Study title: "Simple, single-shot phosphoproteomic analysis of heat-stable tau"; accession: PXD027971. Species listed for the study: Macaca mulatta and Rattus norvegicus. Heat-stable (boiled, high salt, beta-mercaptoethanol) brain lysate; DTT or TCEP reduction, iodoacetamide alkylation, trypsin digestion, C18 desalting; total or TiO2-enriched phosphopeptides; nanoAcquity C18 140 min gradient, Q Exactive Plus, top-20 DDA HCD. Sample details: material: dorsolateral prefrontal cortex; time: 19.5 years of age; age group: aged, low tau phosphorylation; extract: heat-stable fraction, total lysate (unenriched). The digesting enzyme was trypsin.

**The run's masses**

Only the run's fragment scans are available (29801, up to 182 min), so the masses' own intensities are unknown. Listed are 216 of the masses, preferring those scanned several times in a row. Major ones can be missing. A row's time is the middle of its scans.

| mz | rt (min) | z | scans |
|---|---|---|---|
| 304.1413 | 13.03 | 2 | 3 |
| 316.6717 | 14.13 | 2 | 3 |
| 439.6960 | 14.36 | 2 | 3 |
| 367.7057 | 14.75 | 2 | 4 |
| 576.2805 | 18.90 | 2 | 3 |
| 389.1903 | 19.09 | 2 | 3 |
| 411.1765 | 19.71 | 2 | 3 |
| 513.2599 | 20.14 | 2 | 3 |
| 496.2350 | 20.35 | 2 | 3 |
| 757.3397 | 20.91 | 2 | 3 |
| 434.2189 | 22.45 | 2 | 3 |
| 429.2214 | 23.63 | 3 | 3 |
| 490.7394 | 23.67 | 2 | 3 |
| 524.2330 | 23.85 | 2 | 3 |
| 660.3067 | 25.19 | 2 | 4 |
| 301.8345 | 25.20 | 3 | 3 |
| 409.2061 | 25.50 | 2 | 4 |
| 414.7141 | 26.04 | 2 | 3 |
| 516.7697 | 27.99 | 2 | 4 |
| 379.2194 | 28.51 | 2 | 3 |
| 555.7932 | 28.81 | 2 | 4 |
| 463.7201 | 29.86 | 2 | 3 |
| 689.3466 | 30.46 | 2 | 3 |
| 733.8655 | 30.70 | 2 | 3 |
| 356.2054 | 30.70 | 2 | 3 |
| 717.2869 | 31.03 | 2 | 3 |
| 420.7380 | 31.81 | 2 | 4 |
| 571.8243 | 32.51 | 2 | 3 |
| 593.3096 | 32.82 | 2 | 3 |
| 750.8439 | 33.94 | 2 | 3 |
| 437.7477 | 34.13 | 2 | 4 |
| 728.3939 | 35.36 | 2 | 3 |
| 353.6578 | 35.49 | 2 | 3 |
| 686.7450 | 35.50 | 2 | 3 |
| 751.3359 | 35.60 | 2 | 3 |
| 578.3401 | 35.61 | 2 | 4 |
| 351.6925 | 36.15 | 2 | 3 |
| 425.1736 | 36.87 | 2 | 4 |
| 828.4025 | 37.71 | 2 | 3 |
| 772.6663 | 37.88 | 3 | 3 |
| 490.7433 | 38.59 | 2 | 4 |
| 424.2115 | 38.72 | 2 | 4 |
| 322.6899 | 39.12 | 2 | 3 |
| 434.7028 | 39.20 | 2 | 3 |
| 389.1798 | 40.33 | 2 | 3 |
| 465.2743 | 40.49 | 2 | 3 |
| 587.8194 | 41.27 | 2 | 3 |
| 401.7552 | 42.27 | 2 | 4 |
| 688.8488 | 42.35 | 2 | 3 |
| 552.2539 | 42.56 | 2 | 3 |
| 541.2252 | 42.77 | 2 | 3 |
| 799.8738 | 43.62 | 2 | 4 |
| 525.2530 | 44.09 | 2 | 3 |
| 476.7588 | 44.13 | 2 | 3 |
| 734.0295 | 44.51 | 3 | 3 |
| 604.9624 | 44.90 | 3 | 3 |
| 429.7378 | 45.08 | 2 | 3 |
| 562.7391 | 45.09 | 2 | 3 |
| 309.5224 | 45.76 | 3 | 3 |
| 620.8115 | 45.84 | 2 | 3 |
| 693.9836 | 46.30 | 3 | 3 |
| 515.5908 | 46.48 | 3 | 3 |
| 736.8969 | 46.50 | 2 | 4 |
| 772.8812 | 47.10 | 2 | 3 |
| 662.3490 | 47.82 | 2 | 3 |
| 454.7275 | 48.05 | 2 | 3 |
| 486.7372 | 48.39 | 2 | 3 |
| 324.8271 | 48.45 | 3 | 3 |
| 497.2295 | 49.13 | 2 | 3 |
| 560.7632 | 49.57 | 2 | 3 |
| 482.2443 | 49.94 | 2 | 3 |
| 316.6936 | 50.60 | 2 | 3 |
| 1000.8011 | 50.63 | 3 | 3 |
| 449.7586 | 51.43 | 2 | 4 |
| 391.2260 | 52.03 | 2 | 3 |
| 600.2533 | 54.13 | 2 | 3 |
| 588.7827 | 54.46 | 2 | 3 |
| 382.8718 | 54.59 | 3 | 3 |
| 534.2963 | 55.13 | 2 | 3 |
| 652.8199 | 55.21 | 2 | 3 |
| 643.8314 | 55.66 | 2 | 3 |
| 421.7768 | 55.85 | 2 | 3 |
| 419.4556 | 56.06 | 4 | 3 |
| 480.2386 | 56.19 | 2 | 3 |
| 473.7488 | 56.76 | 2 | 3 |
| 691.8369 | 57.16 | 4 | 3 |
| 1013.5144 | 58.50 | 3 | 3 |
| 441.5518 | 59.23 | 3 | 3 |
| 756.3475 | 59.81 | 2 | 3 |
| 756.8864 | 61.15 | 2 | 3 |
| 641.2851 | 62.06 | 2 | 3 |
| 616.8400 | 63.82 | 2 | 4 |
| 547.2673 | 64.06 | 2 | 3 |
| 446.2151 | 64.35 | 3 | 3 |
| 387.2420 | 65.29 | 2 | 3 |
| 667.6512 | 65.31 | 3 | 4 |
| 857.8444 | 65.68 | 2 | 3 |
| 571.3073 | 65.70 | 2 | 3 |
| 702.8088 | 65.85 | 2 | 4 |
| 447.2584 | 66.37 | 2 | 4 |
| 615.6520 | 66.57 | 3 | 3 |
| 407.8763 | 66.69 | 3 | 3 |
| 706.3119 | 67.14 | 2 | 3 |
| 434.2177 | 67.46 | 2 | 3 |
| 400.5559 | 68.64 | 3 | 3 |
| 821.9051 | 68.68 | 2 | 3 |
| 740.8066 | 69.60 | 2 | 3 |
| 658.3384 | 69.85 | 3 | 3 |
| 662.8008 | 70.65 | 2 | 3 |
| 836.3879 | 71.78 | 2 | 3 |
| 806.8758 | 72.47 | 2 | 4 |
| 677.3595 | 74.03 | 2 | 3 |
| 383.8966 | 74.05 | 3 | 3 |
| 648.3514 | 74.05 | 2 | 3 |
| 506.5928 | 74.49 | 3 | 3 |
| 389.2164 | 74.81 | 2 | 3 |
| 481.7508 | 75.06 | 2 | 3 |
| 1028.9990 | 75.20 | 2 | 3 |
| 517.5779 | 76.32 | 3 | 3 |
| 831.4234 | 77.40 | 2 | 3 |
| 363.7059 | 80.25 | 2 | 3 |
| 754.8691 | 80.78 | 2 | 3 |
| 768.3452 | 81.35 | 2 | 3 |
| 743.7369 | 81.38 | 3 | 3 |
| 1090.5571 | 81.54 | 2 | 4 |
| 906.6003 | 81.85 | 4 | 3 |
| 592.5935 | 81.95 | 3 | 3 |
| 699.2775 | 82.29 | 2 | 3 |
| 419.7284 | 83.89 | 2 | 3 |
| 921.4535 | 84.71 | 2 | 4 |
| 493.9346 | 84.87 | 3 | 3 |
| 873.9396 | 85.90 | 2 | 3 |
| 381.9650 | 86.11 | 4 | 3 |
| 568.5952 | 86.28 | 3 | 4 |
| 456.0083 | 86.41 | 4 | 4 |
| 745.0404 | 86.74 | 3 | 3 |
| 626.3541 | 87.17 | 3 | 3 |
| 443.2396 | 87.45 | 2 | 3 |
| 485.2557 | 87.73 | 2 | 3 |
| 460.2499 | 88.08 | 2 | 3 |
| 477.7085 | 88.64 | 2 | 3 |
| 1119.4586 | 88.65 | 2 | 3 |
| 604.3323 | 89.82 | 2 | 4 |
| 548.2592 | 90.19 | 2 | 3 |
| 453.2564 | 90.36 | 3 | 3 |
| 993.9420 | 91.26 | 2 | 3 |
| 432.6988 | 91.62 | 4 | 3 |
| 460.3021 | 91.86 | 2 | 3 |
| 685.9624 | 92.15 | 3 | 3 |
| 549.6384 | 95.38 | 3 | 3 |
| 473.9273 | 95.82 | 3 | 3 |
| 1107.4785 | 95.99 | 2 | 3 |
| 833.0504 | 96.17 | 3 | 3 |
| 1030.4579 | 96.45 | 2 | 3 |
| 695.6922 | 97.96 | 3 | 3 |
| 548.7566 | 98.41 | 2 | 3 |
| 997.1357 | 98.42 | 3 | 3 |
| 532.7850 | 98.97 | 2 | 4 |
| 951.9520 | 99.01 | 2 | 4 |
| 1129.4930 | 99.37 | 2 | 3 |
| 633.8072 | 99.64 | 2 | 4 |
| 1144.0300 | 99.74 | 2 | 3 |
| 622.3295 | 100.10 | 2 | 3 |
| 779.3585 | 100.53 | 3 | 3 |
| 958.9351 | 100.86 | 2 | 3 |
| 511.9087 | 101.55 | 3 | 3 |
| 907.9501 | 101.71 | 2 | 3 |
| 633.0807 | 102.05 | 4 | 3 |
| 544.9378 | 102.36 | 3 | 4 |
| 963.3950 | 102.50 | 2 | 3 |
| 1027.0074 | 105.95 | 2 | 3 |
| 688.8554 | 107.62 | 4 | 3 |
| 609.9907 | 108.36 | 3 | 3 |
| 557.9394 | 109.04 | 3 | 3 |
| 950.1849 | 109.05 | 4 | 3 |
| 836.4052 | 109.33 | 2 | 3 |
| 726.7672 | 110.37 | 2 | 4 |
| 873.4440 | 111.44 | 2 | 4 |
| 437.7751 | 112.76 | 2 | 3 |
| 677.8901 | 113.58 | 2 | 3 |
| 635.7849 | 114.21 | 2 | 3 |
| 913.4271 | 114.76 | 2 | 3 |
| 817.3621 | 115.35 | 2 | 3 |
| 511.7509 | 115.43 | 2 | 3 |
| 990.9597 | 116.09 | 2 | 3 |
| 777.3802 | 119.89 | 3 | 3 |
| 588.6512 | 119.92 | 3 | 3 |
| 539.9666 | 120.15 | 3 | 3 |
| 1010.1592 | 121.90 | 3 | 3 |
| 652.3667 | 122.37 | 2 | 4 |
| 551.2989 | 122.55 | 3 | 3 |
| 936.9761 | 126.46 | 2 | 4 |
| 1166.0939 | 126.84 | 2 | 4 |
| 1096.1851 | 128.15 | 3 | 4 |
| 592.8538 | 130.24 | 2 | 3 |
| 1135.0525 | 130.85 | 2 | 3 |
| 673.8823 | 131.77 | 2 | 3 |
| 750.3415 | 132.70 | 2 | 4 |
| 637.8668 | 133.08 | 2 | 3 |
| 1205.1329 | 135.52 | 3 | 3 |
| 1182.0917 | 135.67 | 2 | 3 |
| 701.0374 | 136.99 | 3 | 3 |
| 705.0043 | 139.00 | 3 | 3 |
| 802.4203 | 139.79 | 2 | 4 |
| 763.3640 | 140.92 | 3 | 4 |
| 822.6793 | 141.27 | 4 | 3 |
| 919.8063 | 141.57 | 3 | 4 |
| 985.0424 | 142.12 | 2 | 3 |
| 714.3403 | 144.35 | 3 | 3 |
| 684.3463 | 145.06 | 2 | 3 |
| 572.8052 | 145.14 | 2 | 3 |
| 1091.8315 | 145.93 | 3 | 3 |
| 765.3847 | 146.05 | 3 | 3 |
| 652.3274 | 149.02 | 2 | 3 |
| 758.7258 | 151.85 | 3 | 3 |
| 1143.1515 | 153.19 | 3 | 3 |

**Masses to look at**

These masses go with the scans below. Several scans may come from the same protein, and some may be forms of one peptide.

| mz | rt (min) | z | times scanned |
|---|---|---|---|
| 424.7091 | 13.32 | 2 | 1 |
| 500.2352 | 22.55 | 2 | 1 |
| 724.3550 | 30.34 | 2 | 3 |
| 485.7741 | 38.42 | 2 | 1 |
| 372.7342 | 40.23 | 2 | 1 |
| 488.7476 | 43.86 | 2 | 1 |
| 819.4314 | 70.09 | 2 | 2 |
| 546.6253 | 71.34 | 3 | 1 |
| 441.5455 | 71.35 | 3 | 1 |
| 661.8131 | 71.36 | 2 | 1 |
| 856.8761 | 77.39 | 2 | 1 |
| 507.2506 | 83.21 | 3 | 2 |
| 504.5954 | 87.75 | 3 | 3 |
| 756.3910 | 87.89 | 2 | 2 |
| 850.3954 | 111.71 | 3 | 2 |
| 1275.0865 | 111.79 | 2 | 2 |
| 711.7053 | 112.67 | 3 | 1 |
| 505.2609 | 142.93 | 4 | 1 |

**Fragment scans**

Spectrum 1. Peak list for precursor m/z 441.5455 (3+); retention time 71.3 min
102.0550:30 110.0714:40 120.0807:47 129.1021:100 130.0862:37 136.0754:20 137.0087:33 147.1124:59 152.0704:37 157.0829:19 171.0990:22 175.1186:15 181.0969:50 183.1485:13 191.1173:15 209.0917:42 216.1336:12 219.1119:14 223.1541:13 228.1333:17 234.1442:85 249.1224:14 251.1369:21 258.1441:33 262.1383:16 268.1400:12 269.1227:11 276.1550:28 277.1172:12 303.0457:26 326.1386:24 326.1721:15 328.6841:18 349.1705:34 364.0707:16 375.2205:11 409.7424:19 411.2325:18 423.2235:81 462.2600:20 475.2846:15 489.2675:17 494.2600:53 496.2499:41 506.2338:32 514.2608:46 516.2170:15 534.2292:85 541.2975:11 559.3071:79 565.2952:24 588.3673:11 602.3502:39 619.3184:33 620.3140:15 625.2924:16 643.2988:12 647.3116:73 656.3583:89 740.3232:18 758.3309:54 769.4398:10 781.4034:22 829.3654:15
Fragment matches:
y1 147.1124
y2 276.1550
y3 423.2235
y4 494.2600
y5 565.2952
b4 514.2608
b5 643.2988
b6 758.3309
b7 829.3654
y1-H2O 129.1021
y1-NH3 130.0862
y2-H2O 258.1441
b2-H2O 268.1400
b2-NH3 269.1227
b3-H2O++ 191.1173
b4-H2O 496.2499
b4-NH3++ 249.1224
b5-H2O 625.2924
b6-H2O 740.3232
a1 102.0550
immonium F 120.0807
First choice: ERLDEDAAFEK
Reliability: confident
Source protein: Ankyrin 2 (ANK2, F7H4E8)
Likely co-fragmented peptide: EPSTHIPPLDSK [z=3] - y2 234.1442, y3 349.1705, y5 559.3071, y6 656.3583, y7 769.4398

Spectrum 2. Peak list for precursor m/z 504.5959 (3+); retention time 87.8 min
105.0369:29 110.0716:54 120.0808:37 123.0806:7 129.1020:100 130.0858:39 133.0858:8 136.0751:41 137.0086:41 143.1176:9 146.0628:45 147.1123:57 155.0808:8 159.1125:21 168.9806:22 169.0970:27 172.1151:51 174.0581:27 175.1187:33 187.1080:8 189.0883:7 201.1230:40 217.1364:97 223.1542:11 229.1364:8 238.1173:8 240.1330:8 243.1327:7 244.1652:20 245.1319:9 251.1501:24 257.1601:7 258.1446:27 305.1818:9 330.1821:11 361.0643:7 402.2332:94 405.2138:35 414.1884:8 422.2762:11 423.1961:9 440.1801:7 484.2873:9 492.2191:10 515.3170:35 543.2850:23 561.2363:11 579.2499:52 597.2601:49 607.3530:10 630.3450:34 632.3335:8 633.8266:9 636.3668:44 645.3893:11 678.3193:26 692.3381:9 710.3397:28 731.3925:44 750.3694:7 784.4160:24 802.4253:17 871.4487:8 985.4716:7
Fragment matches:
y1 147.1123
y3 305.1818
y4 402.2332
y5 515.3170
y6 630.3450
y7 731.3925
y8 802.4253
b2 251.1501
b4 423.1961
b6 597.2601
b7 710.3397
y1-H2O 129.1020
y1-NH3 130.0858
y2-NH3 201.1230
y8-H2O 784.4160
b5-H2O 492.2191
b6-H2O 579.2499
b7-H2O 692.3381
a2 223.1542
immonium H 110.0716
First choice: HLGDSSLATDLPSAK
Reliability: confident
Source protein: Ankyrin 2 (ANK2, F7H4E8)

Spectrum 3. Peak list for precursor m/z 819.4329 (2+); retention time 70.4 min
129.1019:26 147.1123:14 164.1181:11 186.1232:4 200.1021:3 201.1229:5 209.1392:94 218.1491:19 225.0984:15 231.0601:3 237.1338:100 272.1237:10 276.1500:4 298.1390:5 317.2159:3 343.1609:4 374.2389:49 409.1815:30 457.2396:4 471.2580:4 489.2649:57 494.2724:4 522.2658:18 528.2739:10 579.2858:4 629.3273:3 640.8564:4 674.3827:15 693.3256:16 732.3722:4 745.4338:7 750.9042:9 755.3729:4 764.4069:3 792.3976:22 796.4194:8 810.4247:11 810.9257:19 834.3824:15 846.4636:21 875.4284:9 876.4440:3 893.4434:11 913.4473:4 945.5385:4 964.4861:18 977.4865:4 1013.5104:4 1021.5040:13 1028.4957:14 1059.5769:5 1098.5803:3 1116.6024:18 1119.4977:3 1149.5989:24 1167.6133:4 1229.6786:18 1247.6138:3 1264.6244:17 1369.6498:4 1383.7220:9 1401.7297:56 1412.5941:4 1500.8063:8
Fragment matches:
y1 147.1123
y2 218.1491
y3 317.2159
y4 374.2389
y5 489.2649
y7 674.3827
y9 846.4636
y10 945.5385
y11 1059.5769
y12 1116.6024
y13 1229.6786
y15 1401.7297
y16 1500.8063
y16++ 750.9042
b2 237.1338
b4 409.1815
b5 522.2658
b6 579.2858
b7 693.3256
b8 792.3976
b9 893.4434
b10 964.4861
b11 1021.5040
b12 1149.5989
b13 1264.6244
y1-H2O 129.1019
y2-NH3 201.1229
y5-H2O 471.2580
y12-H2O 1098.5803
y15-H2O 1383.7220
b9-H2O 875.4284
a2 209.1392
a5 494.2724
a8 764.4069
p-H2O++ 810.4247
p-NH3++ 810.9257
internal GK 186.1232
internal VGD 272.1237
internal GDLG 343.1609
First choice: HVGDLGNVTAGKDGVAK
Reliability: confident
Source protein: Superoxide dismutase [Cu-Zn] (SOD1, Q8HXQ0)

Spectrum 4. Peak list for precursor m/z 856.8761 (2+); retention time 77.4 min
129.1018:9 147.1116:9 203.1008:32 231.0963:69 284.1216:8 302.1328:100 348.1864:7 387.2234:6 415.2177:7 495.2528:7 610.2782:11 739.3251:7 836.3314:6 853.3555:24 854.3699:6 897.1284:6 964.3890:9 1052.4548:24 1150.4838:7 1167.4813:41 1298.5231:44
Fragment matches:
y1 147.1116
y3 348.1864
y4 495.2528
y5 610.2782
y6 739.3251
y7 853.3555
y9 1052.4548
y10 1167.4813
y11 1298.5231
b2 231.0963
b3 302.1328
b4 415.2177
y1-H2O 129.1018
y7-NH3 836.3314
y8-NH3 964.3890
b3-H2O 284.1216
a2 203.1008
a4 387.2234
First choice: TEALMDAQNEDFNSK
Reliability: confident
Source protein: Laminin subunit beta-2 (LAMB2, I0FRM8)

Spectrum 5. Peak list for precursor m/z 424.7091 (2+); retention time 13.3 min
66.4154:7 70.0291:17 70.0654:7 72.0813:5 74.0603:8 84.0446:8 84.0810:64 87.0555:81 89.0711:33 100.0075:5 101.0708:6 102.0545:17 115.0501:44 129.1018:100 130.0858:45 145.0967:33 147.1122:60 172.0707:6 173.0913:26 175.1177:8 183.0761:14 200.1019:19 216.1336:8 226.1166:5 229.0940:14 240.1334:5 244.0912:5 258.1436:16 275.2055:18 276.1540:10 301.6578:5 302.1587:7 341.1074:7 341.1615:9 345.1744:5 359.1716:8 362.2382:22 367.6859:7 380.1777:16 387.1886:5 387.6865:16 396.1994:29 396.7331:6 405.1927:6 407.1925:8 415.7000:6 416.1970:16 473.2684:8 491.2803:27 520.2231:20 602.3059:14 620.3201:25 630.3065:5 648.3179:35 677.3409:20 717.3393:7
Fragment matches:
y1 147.1122
y2 275.2055
y3 362.2382
y4 491.2803
y5 620.3201
y6++ 367.6859
y7++ 396.1994
b2 115.0501
b3 229.0940
y1-H2O 129.1018
y1-NH3 130.0858
y4-H2O 473.2684
y5-H2O 602.3059
y5-H2O++ 301.6578
y6-NH3 717.3393
y6-NH3++ 359.1716
y7-H2O++ 387.1886
y7-NH3++ 387.6865
b4-NH3 341.1074
a2 87.0555
p-H2O++ 415.7000
p-NH3++ 416.1970
internal GN 172.0707
internal SK 216.1336
internal NE 244.0912
internal ESK 345.1744
immonium E-H2O 84.0446
immonium K-NH3 84.0810
immonium E 102.0545
First choice: GGNEESKK
Reliability: confident
Source protein: Superoxide dismutase [Cu-Zn] (SOD1, Q8HXQ0)

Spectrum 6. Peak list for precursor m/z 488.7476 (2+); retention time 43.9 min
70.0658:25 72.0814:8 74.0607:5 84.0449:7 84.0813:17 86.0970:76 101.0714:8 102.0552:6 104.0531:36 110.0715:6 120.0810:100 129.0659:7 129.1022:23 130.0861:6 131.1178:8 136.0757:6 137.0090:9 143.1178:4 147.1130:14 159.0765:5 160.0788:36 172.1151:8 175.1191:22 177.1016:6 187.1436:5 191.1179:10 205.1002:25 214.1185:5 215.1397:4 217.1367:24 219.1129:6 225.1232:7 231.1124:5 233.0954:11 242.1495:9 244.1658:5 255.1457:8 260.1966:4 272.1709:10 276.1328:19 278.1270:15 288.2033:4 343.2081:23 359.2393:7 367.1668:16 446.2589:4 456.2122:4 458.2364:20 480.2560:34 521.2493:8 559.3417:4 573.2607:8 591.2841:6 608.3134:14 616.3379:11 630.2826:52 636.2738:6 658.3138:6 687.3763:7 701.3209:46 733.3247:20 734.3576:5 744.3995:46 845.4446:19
Fragment matches:
y1 175.1191
y2 288.2033
y3 359.2393
y5 616.3379
y6 687.3763
y7 744.3995
y8 845.4446
b2 233.0954
a2 205.1002
immonium T 74.0607
immonium E-H2O 84.0449
immonium L/I 86.0970
immonium Q 101.0714
immonium E 102.0552
immonium M 104.0531
First choice: MTGAEQALR
Reliability: confident
Source protein: Laminin subunit beta-2 (LAMB2, I0FRM8)

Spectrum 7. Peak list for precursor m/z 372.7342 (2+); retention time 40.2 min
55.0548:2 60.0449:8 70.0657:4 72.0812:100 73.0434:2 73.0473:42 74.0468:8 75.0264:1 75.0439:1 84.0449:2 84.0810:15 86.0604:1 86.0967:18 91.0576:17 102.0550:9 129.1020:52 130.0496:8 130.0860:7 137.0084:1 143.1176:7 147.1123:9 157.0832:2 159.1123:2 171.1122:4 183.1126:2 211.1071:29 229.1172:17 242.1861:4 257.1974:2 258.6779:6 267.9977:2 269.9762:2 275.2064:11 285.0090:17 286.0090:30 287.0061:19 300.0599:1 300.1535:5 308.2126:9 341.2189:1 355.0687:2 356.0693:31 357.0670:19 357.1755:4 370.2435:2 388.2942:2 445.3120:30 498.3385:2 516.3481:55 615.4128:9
Fragment matches:
y1 147.1123
y2 275.2064
y3 388.2942
y4 445.3120
y5 516.3481
y5++ 258.6779
y6 615.4128
y6++ 308.2126
b1 130.0496
b2 229.1172
b3 300.1535
b4 357.1755
y1-H2O 129.1020
y1-NH3 130.0860
y2-H2O 257.1974
b2-H2O 211.1071
a1 102.0550
internal VA-CO 143.1176
internal VA 171.1122
internal LK 242.1861
internal VAGL 341.2189
internal AGLK 370.2435
immonium S 60.0449
immonium V 72.0812
immonium K-NH3 84.0810
immonium L/I 86.0967
First choice: [+42.0106]-SVAGLKK
Reliability: confident
Source protein: Endophilin-A2 (EGK_09938, G7NLX0) (or a close relative)

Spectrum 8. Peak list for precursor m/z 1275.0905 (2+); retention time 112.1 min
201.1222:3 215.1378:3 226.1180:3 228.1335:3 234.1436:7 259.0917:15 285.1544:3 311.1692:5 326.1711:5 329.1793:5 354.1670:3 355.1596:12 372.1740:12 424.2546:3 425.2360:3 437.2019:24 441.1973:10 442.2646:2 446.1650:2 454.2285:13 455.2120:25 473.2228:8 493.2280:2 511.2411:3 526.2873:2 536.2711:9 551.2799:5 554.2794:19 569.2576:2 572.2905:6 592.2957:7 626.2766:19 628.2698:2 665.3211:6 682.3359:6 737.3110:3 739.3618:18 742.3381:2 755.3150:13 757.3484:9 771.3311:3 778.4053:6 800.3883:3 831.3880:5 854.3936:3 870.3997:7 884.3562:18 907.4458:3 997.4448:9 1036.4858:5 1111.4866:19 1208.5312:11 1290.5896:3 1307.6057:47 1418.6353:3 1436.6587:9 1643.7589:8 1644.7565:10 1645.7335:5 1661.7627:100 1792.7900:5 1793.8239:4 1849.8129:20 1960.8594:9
Fragment matches:
y2 234.1436
y4 454.2285
y5 569.2576
y6 626.2766
y7 755.3150
y8 884.3562
y9 997.4448
y10 1111.4866
y12 1307.6057
y13 1436.6587
y15 1661.7627
y15++ 831.3880
y16 1792.7900
y17 1849.8129
b2 259.0917
b3 372.1740
b4 473.2228
b5 572.2905
y4-NH3 437.2019
y7-H2O 737.3110
y12-NH3 1290.5896
y13-H2O 1418.6353
y15-H2O 1643.7589
y18-NH3 1960.8594
b3-H2O 354.1670
b4-H2O 455.2120
b5-H2O 554.2794
b6-H2O 682.3359
b7-H2O 739.3618
b8-H2O 870.3997
internal TV 201.1222
internal IT 215.1378
internal PQ 226.1180
internal VQ 228.1335
internal VQG 285.1544
internal PVN 311.1692
internal EPV 326.1711
internal TVQ 329.1793
internal PQE 355.1596
internal PVNI 424.2546
internal ITVQ 442.2646
internal PQEPV 551.2799
internal PQEPVN 665.3211
y15-H2O iso1 1644.7565
First choice: EEITVQGMPQEPVNIEEGDGYSK
Reliability: confident
Source protein: Ankyrin 2 (ANK2, F7H4E8)

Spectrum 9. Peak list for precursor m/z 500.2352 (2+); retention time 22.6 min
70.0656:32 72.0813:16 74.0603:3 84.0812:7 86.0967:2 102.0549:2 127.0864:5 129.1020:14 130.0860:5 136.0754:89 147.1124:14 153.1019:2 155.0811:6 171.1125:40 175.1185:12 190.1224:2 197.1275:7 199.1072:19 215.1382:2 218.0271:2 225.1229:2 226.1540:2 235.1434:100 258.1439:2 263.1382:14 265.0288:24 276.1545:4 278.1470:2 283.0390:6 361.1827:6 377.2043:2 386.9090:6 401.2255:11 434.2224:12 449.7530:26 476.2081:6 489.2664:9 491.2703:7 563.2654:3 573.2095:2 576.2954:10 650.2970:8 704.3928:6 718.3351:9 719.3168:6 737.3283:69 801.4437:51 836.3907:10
Fragment matches:
y1 147.1124
y2 276.1545
y3 377.2043
y4 434.2224
y5 563.2654
y6 650.2970
y7 737.3283
y8 836.3907
b2 263.1382
y1-H2O 129.1020
y1-NH3 130.0860
y2-H2O 258.1439
y7-H2O 719.3168
a2 235.1434
immonium V 72.0813
immonium T 74.0603
immonium K-NH3 84.0812
immonium E 102.0549
immonium Y 136.0754
First choice: YVSSEGTEK
Reliability: confident
Source protein: Ankyrin 2 (ANK2, F7H4E8)

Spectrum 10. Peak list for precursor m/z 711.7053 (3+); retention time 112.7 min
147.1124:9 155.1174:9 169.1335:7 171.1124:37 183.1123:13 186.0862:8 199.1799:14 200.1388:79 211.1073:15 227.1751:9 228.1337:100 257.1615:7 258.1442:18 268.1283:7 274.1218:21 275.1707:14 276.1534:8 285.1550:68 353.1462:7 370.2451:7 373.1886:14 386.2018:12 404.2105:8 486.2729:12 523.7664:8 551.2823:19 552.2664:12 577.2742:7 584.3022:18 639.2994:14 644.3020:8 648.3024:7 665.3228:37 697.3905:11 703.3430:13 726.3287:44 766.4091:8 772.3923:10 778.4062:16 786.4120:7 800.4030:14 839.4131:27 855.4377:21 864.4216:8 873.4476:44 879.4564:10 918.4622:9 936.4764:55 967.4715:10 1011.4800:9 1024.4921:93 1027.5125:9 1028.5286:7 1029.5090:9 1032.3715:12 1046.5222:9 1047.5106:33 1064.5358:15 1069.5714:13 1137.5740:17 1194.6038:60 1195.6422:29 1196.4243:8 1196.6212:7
Fragment matches:
y1 147.1124
y2 275.1707
y3 404.2105
y4 551.2823
y5 665.3228
y6 778.4062
y7 879.4564
y8 936.4764
y9 1064.5358
b2 171.1124
b3 274.1218
b4 373.1886
b5 486.2729
b8 786.4120
b9 873.4476
b11 1069.5714
y2-H2O 257.1615
y2-NH3 258.1442
y3-H2O 386.2018
y5-NH3 648.3024
y8-H2O 918.4622
y9-H2O 1046.5222
y9-NH3 1047.5106
y9-H2O++ 523.7664
b9-H2O 855.4377
internal VQG 285.1550
First choice: AVCVLKGDSPVQGTINFEQK
Reliability: confident
Source protein: Superoxide dismutase [Cu-Zn] (SOD1, Q8HXQ0)

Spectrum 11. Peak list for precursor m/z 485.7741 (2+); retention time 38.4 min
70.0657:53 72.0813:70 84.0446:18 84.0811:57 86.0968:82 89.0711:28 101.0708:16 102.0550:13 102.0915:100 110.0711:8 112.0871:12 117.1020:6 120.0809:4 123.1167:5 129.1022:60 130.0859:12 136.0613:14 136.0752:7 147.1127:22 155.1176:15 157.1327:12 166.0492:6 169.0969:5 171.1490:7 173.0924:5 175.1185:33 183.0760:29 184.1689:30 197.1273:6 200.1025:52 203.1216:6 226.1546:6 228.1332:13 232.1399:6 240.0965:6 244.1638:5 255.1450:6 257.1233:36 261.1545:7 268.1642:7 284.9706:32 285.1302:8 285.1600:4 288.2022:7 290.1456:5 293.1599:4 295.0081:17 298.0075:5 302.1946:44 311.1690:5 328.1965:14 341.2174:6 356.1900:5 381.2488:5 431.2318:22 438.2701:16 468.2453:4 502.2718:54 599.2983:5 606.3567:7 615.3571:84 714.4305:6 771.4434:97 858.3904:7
Fragment matches:
y1 175.1185
y2 232.1399
y4 431.2318
y5 502.2718
y6 615.3571
y7 714.4305
y8 771.4434
b2 200.1025
b3 257.1233
b4 356.1900
b2-NH3 183.0760
b3-NH3 240.0965
a4 328.1965
internal GVLA 341.2174
immonium V 72.0813
immonium Q-NH3 84.0446
immonium L/I 86.0968
immonium Q 101.0708
immonium R-NH3 112.0871
First choice: AQGVLAAQGR
Reliability: confident
Source protein: Laminin subunit beta-2 (LAMB2, I0FRM8)

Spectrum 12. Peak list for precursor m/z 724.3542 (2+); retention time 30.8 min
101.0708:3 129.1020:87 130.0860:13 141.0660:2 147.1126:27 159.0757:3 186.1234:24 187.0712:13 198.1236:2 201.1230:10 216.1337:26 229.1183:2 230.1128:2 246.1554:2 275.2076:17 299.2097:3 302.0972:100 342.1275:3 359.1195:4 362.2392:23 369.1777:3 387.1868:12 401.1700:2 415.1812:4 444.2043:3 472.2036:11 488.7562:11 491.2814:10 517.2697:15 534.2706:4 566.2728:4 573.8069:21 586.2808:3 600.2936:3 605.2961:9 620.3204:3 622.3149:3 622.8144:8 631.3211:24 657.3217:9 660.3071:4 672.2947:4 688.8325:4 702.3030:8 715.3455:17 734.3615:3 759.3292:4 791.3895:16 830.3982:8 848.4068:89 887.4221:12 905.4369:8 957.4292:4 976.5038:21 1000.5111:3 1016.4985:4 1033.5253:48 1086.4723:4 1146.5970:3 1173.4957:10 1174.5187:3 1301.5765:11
Against scan 5, the neutral mass is about 599.29 Da heavier. Recurring here: scan 5's y1, y2, y3, y4 and y5.
Fragment matches:
y1 147.1126
y2 275.2076
y3 362.2392
y4 491.2814
y5 620.3204
y6 734.3615
y7 791.3895
y8 848.4068
y9 976.5038
y9++ 488.7562
y10 1033.5253
y10++ 517.2697
y11 1146.5970
y11++ 573.8069
y12++ 631.3211
y13++ 688.8325
b2 187.0712
b3 302.0972
b4 415.1812
b5 472.2036
b6 600.2936
b7 657.3217
b10 957.4292
b11 1086.4723
b12 1173.4957
b13 1301.5765
y1-H2O 129.1020
y1-NH3 130.0860
y7-H2O++ 387.1868
y8-H2O 830.3982
y10-NH3 1016.4985
y12-H2O++ 622.3149
y12-NH3++ 622.8144
a2 159.0757
p-H2O++ 715.3455
internal GK 186.1234
internal SK-H2O 198.1236
internal DL-CO 201.1230
internal SK 216.1337
internal DL 229.1183
internal LGK 299.2097
First choice: ADDLGKGGNEESKK
Reliability: confident
Source protein: Superoxide dismutase [Cu-Zn] (SOD1, Q8HXQ0)

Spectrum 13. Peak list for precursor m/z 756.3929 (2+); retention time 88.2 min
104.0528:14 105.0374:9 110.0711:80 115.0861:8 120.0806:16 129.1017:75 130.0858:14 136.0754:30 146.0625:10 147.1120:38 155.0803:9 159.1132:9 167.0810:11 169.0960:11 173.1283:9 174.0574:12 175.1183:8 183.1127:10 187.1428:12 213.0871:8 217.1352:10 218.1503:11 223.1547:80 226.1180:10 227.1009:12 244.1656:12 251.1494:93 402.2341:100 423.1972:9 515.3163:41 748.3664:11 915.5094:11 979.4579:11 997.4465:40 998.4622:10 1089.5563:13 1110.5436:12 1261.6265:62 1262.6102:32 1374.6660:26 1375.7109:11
Same neutral mass as scan 2, at another charge and at about the same time. Shared peaks include that scan's b2, b4, y1, y4 and y5.
Fragment matches:
y1 147.1120
y2 218.1503
y4 402.2341
y5 515.3163
y9 915.5094
y13 1261.6265
b2 251.1494
b4 423.1972
b10 997.4465
b11 1110.5436
y1-H2O 129.1017
y1-NH3 130.0858
b10-H2O 979.4579
a2 223.1547
immonium H 110.0711
First choice: HLGDSSLATDLPSAK
Reliability: probable
Source protein: Ankyrin 2 (ANK2, F7H4E8)

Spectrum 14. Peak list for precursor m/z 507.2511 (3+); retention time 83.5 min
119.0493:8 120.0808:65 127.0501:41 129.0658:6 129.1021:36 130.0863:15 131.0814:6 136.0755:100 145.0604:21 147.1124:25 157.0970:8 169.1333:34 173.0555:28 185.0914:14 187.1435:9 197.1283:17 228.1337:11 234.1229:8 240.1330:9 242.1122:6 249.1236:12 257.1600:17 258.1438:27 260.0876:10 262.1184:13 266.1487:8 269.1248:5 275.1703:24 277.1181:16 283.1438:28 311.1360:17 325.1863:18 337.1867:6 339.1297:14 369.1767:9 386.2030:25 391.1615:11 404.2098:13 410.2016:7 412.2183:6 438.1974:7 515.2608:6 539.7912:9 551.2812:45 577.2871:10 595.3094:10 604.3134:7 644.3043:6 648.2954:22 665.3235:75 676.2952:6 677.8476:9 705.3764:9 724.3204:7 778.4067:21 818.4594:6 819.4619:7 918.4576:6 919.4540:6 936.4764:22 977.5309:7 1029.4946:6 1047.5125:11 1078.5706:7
Relative to scan 10, this peptide measures about 613.36 Da lighter. Shared peaks include scan 10's y1, y2, y3, y4, y5, y6 and y8. Shifted by that mass: scan 10's b8 to 173.0555 (b2 here), b9 to 260.0876 (b3 here).
Fragment matches:
y1 147.1124
y2 275.1703
y3 404.2098
y4 551.2812
y5 665.3235
y6 778.4067
y8 936.4764
b2 173.0555
b3 260.0876
y1-H2O 129.1021
y1-NH3 130.0863
y2-H2O 257.1600
y2-NH3 258.1438
y3-H2O 386.2030
y5-NH3 648.2954
y8-H2O 918.4576
y8-NH3 919.4540
y9-NH3 1047.5125
b4-H2O 339.1297
b5-H2O 438.1974
b8-H2O 724.3204
a2 145.0604
internal SP-CO 157.0970
internal PV-CO 169.1333
internal SP 185.0914
internal PV 197.1283
internal VQ 228.1337
internal NF-CO 234.1229
internal FE-CO 249.1236
internal NF 262.1184
internal FE 277.1181
internal PVQ 325.1863
internal NFE 391.1615
internal SPVQ 412.2183
immonium F 120.0808
First choice: GDSPVQGTINFEQK
Reliability: confident
Source protein: Superoxide dismutase [Cu-Zn] (SOD1, Q8HXQ0)

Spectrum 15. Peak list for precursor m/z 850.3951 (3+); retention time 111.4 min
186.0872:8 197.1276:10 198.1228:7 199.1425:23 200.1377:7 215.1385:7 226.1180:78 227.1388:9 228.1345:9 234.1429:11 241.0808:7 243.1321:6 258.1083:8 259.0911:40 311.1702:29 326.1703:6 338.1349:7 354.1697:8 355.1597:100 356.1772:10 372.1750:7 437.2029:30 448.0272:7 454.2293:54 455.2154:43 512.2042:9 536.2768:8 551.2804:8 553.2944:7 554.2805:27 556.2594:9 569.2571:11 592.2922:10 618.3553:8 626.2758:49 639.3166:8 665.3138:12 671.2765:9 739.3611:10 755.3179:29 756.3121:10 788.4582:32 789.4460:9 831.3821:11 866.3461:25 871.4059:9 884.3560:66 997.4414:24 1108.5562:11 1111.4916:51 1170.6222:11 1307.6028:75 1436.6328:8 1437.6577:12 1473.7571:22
Same neutral mass as scan 8, in a different charge state. Shared peaks include that scan's y6, y7, y8, y9, y10, y12, y13 and y15++.
Fragment matches:
y2 234.1429
y4 454.2293
y5 569.2571
y6 626.2758
y7 755.3179
y8 884.3560
y9 997.4414
y10 1111.4916
y12 1307.6028
y13 1436.6328
y15++ 831.3821
b2 259.0911
b3 372.1750
y4-NH3 437.2029
y8-H2O 866.3461
b2-H2O 241.0808
b3-H2O 354.1697
b4-H2O 455.2154
b5-H2O 554.2805
b7-H2O 739.3611
internal QG 186.0872
internal PV 197.1276
internal PQ-CO 198.1228
internal VQ-CO 200.1377
internal IT 215.1385
internal PQ 226.1180
internal VQ 228.1345
internal EI 243.1321
internal QE 258.1083
internal PVN 311.1702
internal EPV 326.1703
internal PQE 355.1597
internal PQEPV 551.2804
internal PVNIE 553.2944
First choice: EEITVQGMPQEPVNIEEGDGYSK
Reliability: confident
Source protein: Ankyrin 2 (ANK2, F7H4E8)

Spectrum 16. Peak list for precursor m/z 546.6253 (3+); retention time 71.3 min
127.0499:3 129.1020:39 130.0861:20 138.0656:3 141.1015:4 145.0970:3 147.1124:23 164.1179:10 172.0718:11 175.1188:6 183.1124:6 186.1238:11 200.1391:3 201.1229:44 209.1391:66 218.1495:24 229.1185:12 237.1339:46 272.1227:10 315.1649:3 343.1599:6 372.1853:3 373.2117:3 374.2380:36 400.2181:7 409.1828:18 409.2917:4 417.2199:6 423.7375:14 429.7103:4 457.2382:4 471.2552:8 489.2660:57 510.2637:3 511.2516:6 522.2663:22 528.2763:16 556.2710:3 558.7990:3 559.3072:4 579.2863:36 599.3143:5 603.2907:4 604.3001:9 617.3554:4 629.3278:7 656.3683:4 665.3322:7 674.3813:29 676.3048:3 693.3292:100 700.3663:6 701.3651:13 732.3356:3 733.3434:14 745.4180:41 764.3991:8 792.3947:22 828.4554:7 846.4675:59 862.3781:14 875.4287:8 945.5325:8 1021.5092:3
The same neutral mass as scan 3, in a different charge state. Shared peaks include that scan's b11, y1, y2, y4, y5, y7, y9 and y10.
Fragment matches:
y1 147.1124
y2 218.1495
y4 374.2380
y5 489.2660
y6 617.3554
y7 674.3813
y8 745.4180
y8++ 373.2117
y9 846.4675
y9++ 423.7375
y10 945.5325
y12++ 558.7990
y15++ 701.3651
b2 237.1339
b4 409.1828
b5 522.2663
b6 579.2863
b7 693.3292
b8 792.3947
b11 1021.5092
b11++ 511.2516
y1-H2O 129.1020
y1-NH3 130.0861
y2-H2O 200.1391
y2-NH3 201.1229
y5-H2O 471.2552
y7-H2O 656.3683
y9-H2O 828.4554
b7-NH3 676.3048
b9-H2O 875.4287
a2 209.1391
a7 665.3322
a8 764.3991
internal GN 172.0718
internal GK 186.1238
internal DL 229.1185
internal VGD 272.1227
internal NVT 315.1649
internal GDLG 343.1599
internal GNVT 372.1853
internal KDGV 400.2181
First choice: HVGDLGNVTAGKDGVAK
Reliability: confident
Source protein: Superoxide dismutase [Cu-Zn] (SOD1, Q8HXQ0)

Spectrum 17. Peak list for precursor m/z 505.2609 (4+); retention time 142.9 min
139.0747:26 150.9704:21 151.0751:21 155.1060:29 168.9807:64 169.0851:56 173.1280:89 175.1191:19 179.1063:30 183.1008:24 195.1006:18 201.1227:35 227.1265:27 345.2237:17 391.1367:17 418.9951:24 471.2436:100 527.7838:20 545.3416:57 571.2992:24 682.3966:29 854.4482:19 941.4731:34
Fragment matches:
y1 175.1191
y3 345.2237
y5 545.3416
y6 682.3966
y8 854.4482
y9 941.4731
y9++ 471.2436
y10++ 527.7838
y11++ 571.2992
First choice: VSFEDSVISLSGDHSIIGR
Reliability: probable
Source protein: Superoxide dismutase [Cu-Zn] (SOD1, Q8HXQ0)

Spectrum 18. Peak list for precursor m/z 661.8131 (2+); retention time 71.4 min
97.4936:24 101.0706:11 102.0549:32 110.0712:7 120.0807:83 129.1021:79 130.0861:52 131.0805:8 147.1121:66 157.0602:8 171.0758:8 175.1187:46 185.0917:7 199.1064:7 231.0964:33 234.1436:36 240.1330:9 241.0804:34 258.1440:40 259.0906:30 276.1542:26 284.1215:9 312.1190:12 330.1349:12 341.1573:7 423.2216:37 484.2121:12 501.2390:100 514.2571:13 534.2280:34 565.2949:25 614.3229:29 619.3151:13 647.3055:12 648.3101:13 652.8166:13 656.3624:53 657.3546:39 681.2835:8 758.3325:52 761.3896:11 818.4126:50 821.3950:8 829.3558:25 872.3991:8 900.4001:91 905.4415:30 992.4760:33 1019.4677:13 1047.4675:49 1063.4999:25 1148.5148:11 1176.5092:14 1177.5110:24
Same neutral mass as scan 1, in a different charge state and at about the same time. Recurring here: scan 1's b4, b6, b7, y1, y2, y3 and y5.
Fragment matches:
y1 147.1121
y2 276.1542
y3 423.2216
y5 565.2949
b4 514.2571
b6 758.3325
b7 829.3558
b8 900.4001
b9 1047.4675
b10 1176.5092
y1-H2O 129.1021
y1-NH3 130.0861
y2-H2O 258.1440
y9-H2O 1019.4677
a1 102.0549
a10 1148.5148
immonium F 120.0807
First choice: ERLDEDAAFEK
Reliability: confident
Source protein: Ankyrin 2 (ANK2, F7H4E8)

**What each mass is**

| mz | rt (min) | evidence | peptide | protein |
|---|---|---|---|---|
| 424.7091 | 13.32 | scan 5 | GGNEESKK | SOD1 |
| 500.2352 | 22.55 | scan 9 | YVSSEGTEK | ANK2 |
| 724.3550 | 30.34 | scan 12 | ADDLGKGGNEESKK | SOD1 |
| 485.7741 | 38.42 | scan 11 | AQGVLAAQGR | LAMB2 |
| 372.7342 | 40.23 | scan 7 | [+42.0106]-SVAGLKK | Endophilin-A2 (G7NLX0) (or a close relative) |
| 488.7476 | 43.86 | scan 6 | MTGAEQALR | LAMB2 |
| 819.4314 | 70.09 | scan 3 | HVGDLGNVTAGKDGVAK | SOD1 |
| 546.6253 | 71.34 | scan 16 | HVGDLGNVTAGKDGVAK | SOD1 |
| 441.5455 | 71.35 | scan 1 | ERLDEDAAFEK | ANK2 |
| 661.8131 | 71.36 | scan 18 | ERLDEDAAFEK | ANK2 |
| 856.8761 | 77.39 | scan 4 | TEALMDAQNEDFNSK | LAMB2 |
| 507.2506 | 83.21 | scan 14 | GDSPVQGTINFEQK | SOD1 |
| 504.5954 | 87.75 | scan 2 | HLGDSSLATDLPSAK | ANK2 |
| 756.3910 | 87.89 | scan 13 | HLGDSSLATDLPSAK | ANK2 |
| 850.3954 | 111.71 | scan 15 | EEITVQGMPQEPVNIEEGDGYSK | ANK2 |
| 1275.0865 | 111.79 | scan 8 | EEITVQGMPQEPVNIEEGDGYSK | ANK2 |
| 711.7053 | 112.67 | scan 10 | AVCVLKGDSPVQGTINFEQK | SOD1 |
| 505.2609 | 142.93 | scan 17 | VSFEDSVISLSGDHSIIGR | SOD1 |

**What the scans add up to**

- Scans 1, 2, 8, 9, 13, 15 and 18: 4 peptides of Ankyrin 2 (ANK2, F7H4E8). These scans cover residues 3856-3866, 3934-3965 and 4022-4036 of its 4045 residues.
- Scans 3, 5, 10, 12, 14, 16 and 17: 6 peptides of Superoxide dismutase [Cu-Zn] (SOD1, Q8HXQ0). These scans cover residues 5-24, 81-116 and 124-137 of its 154 residues.
- Scans 4, 6 and 11: 3 peptides of Laminin subunit beta-2 (LAMB2, I0FRM8). These scans cover residues 1368-1382, 1646-1654 and 1721-1730 of its 1798 residues.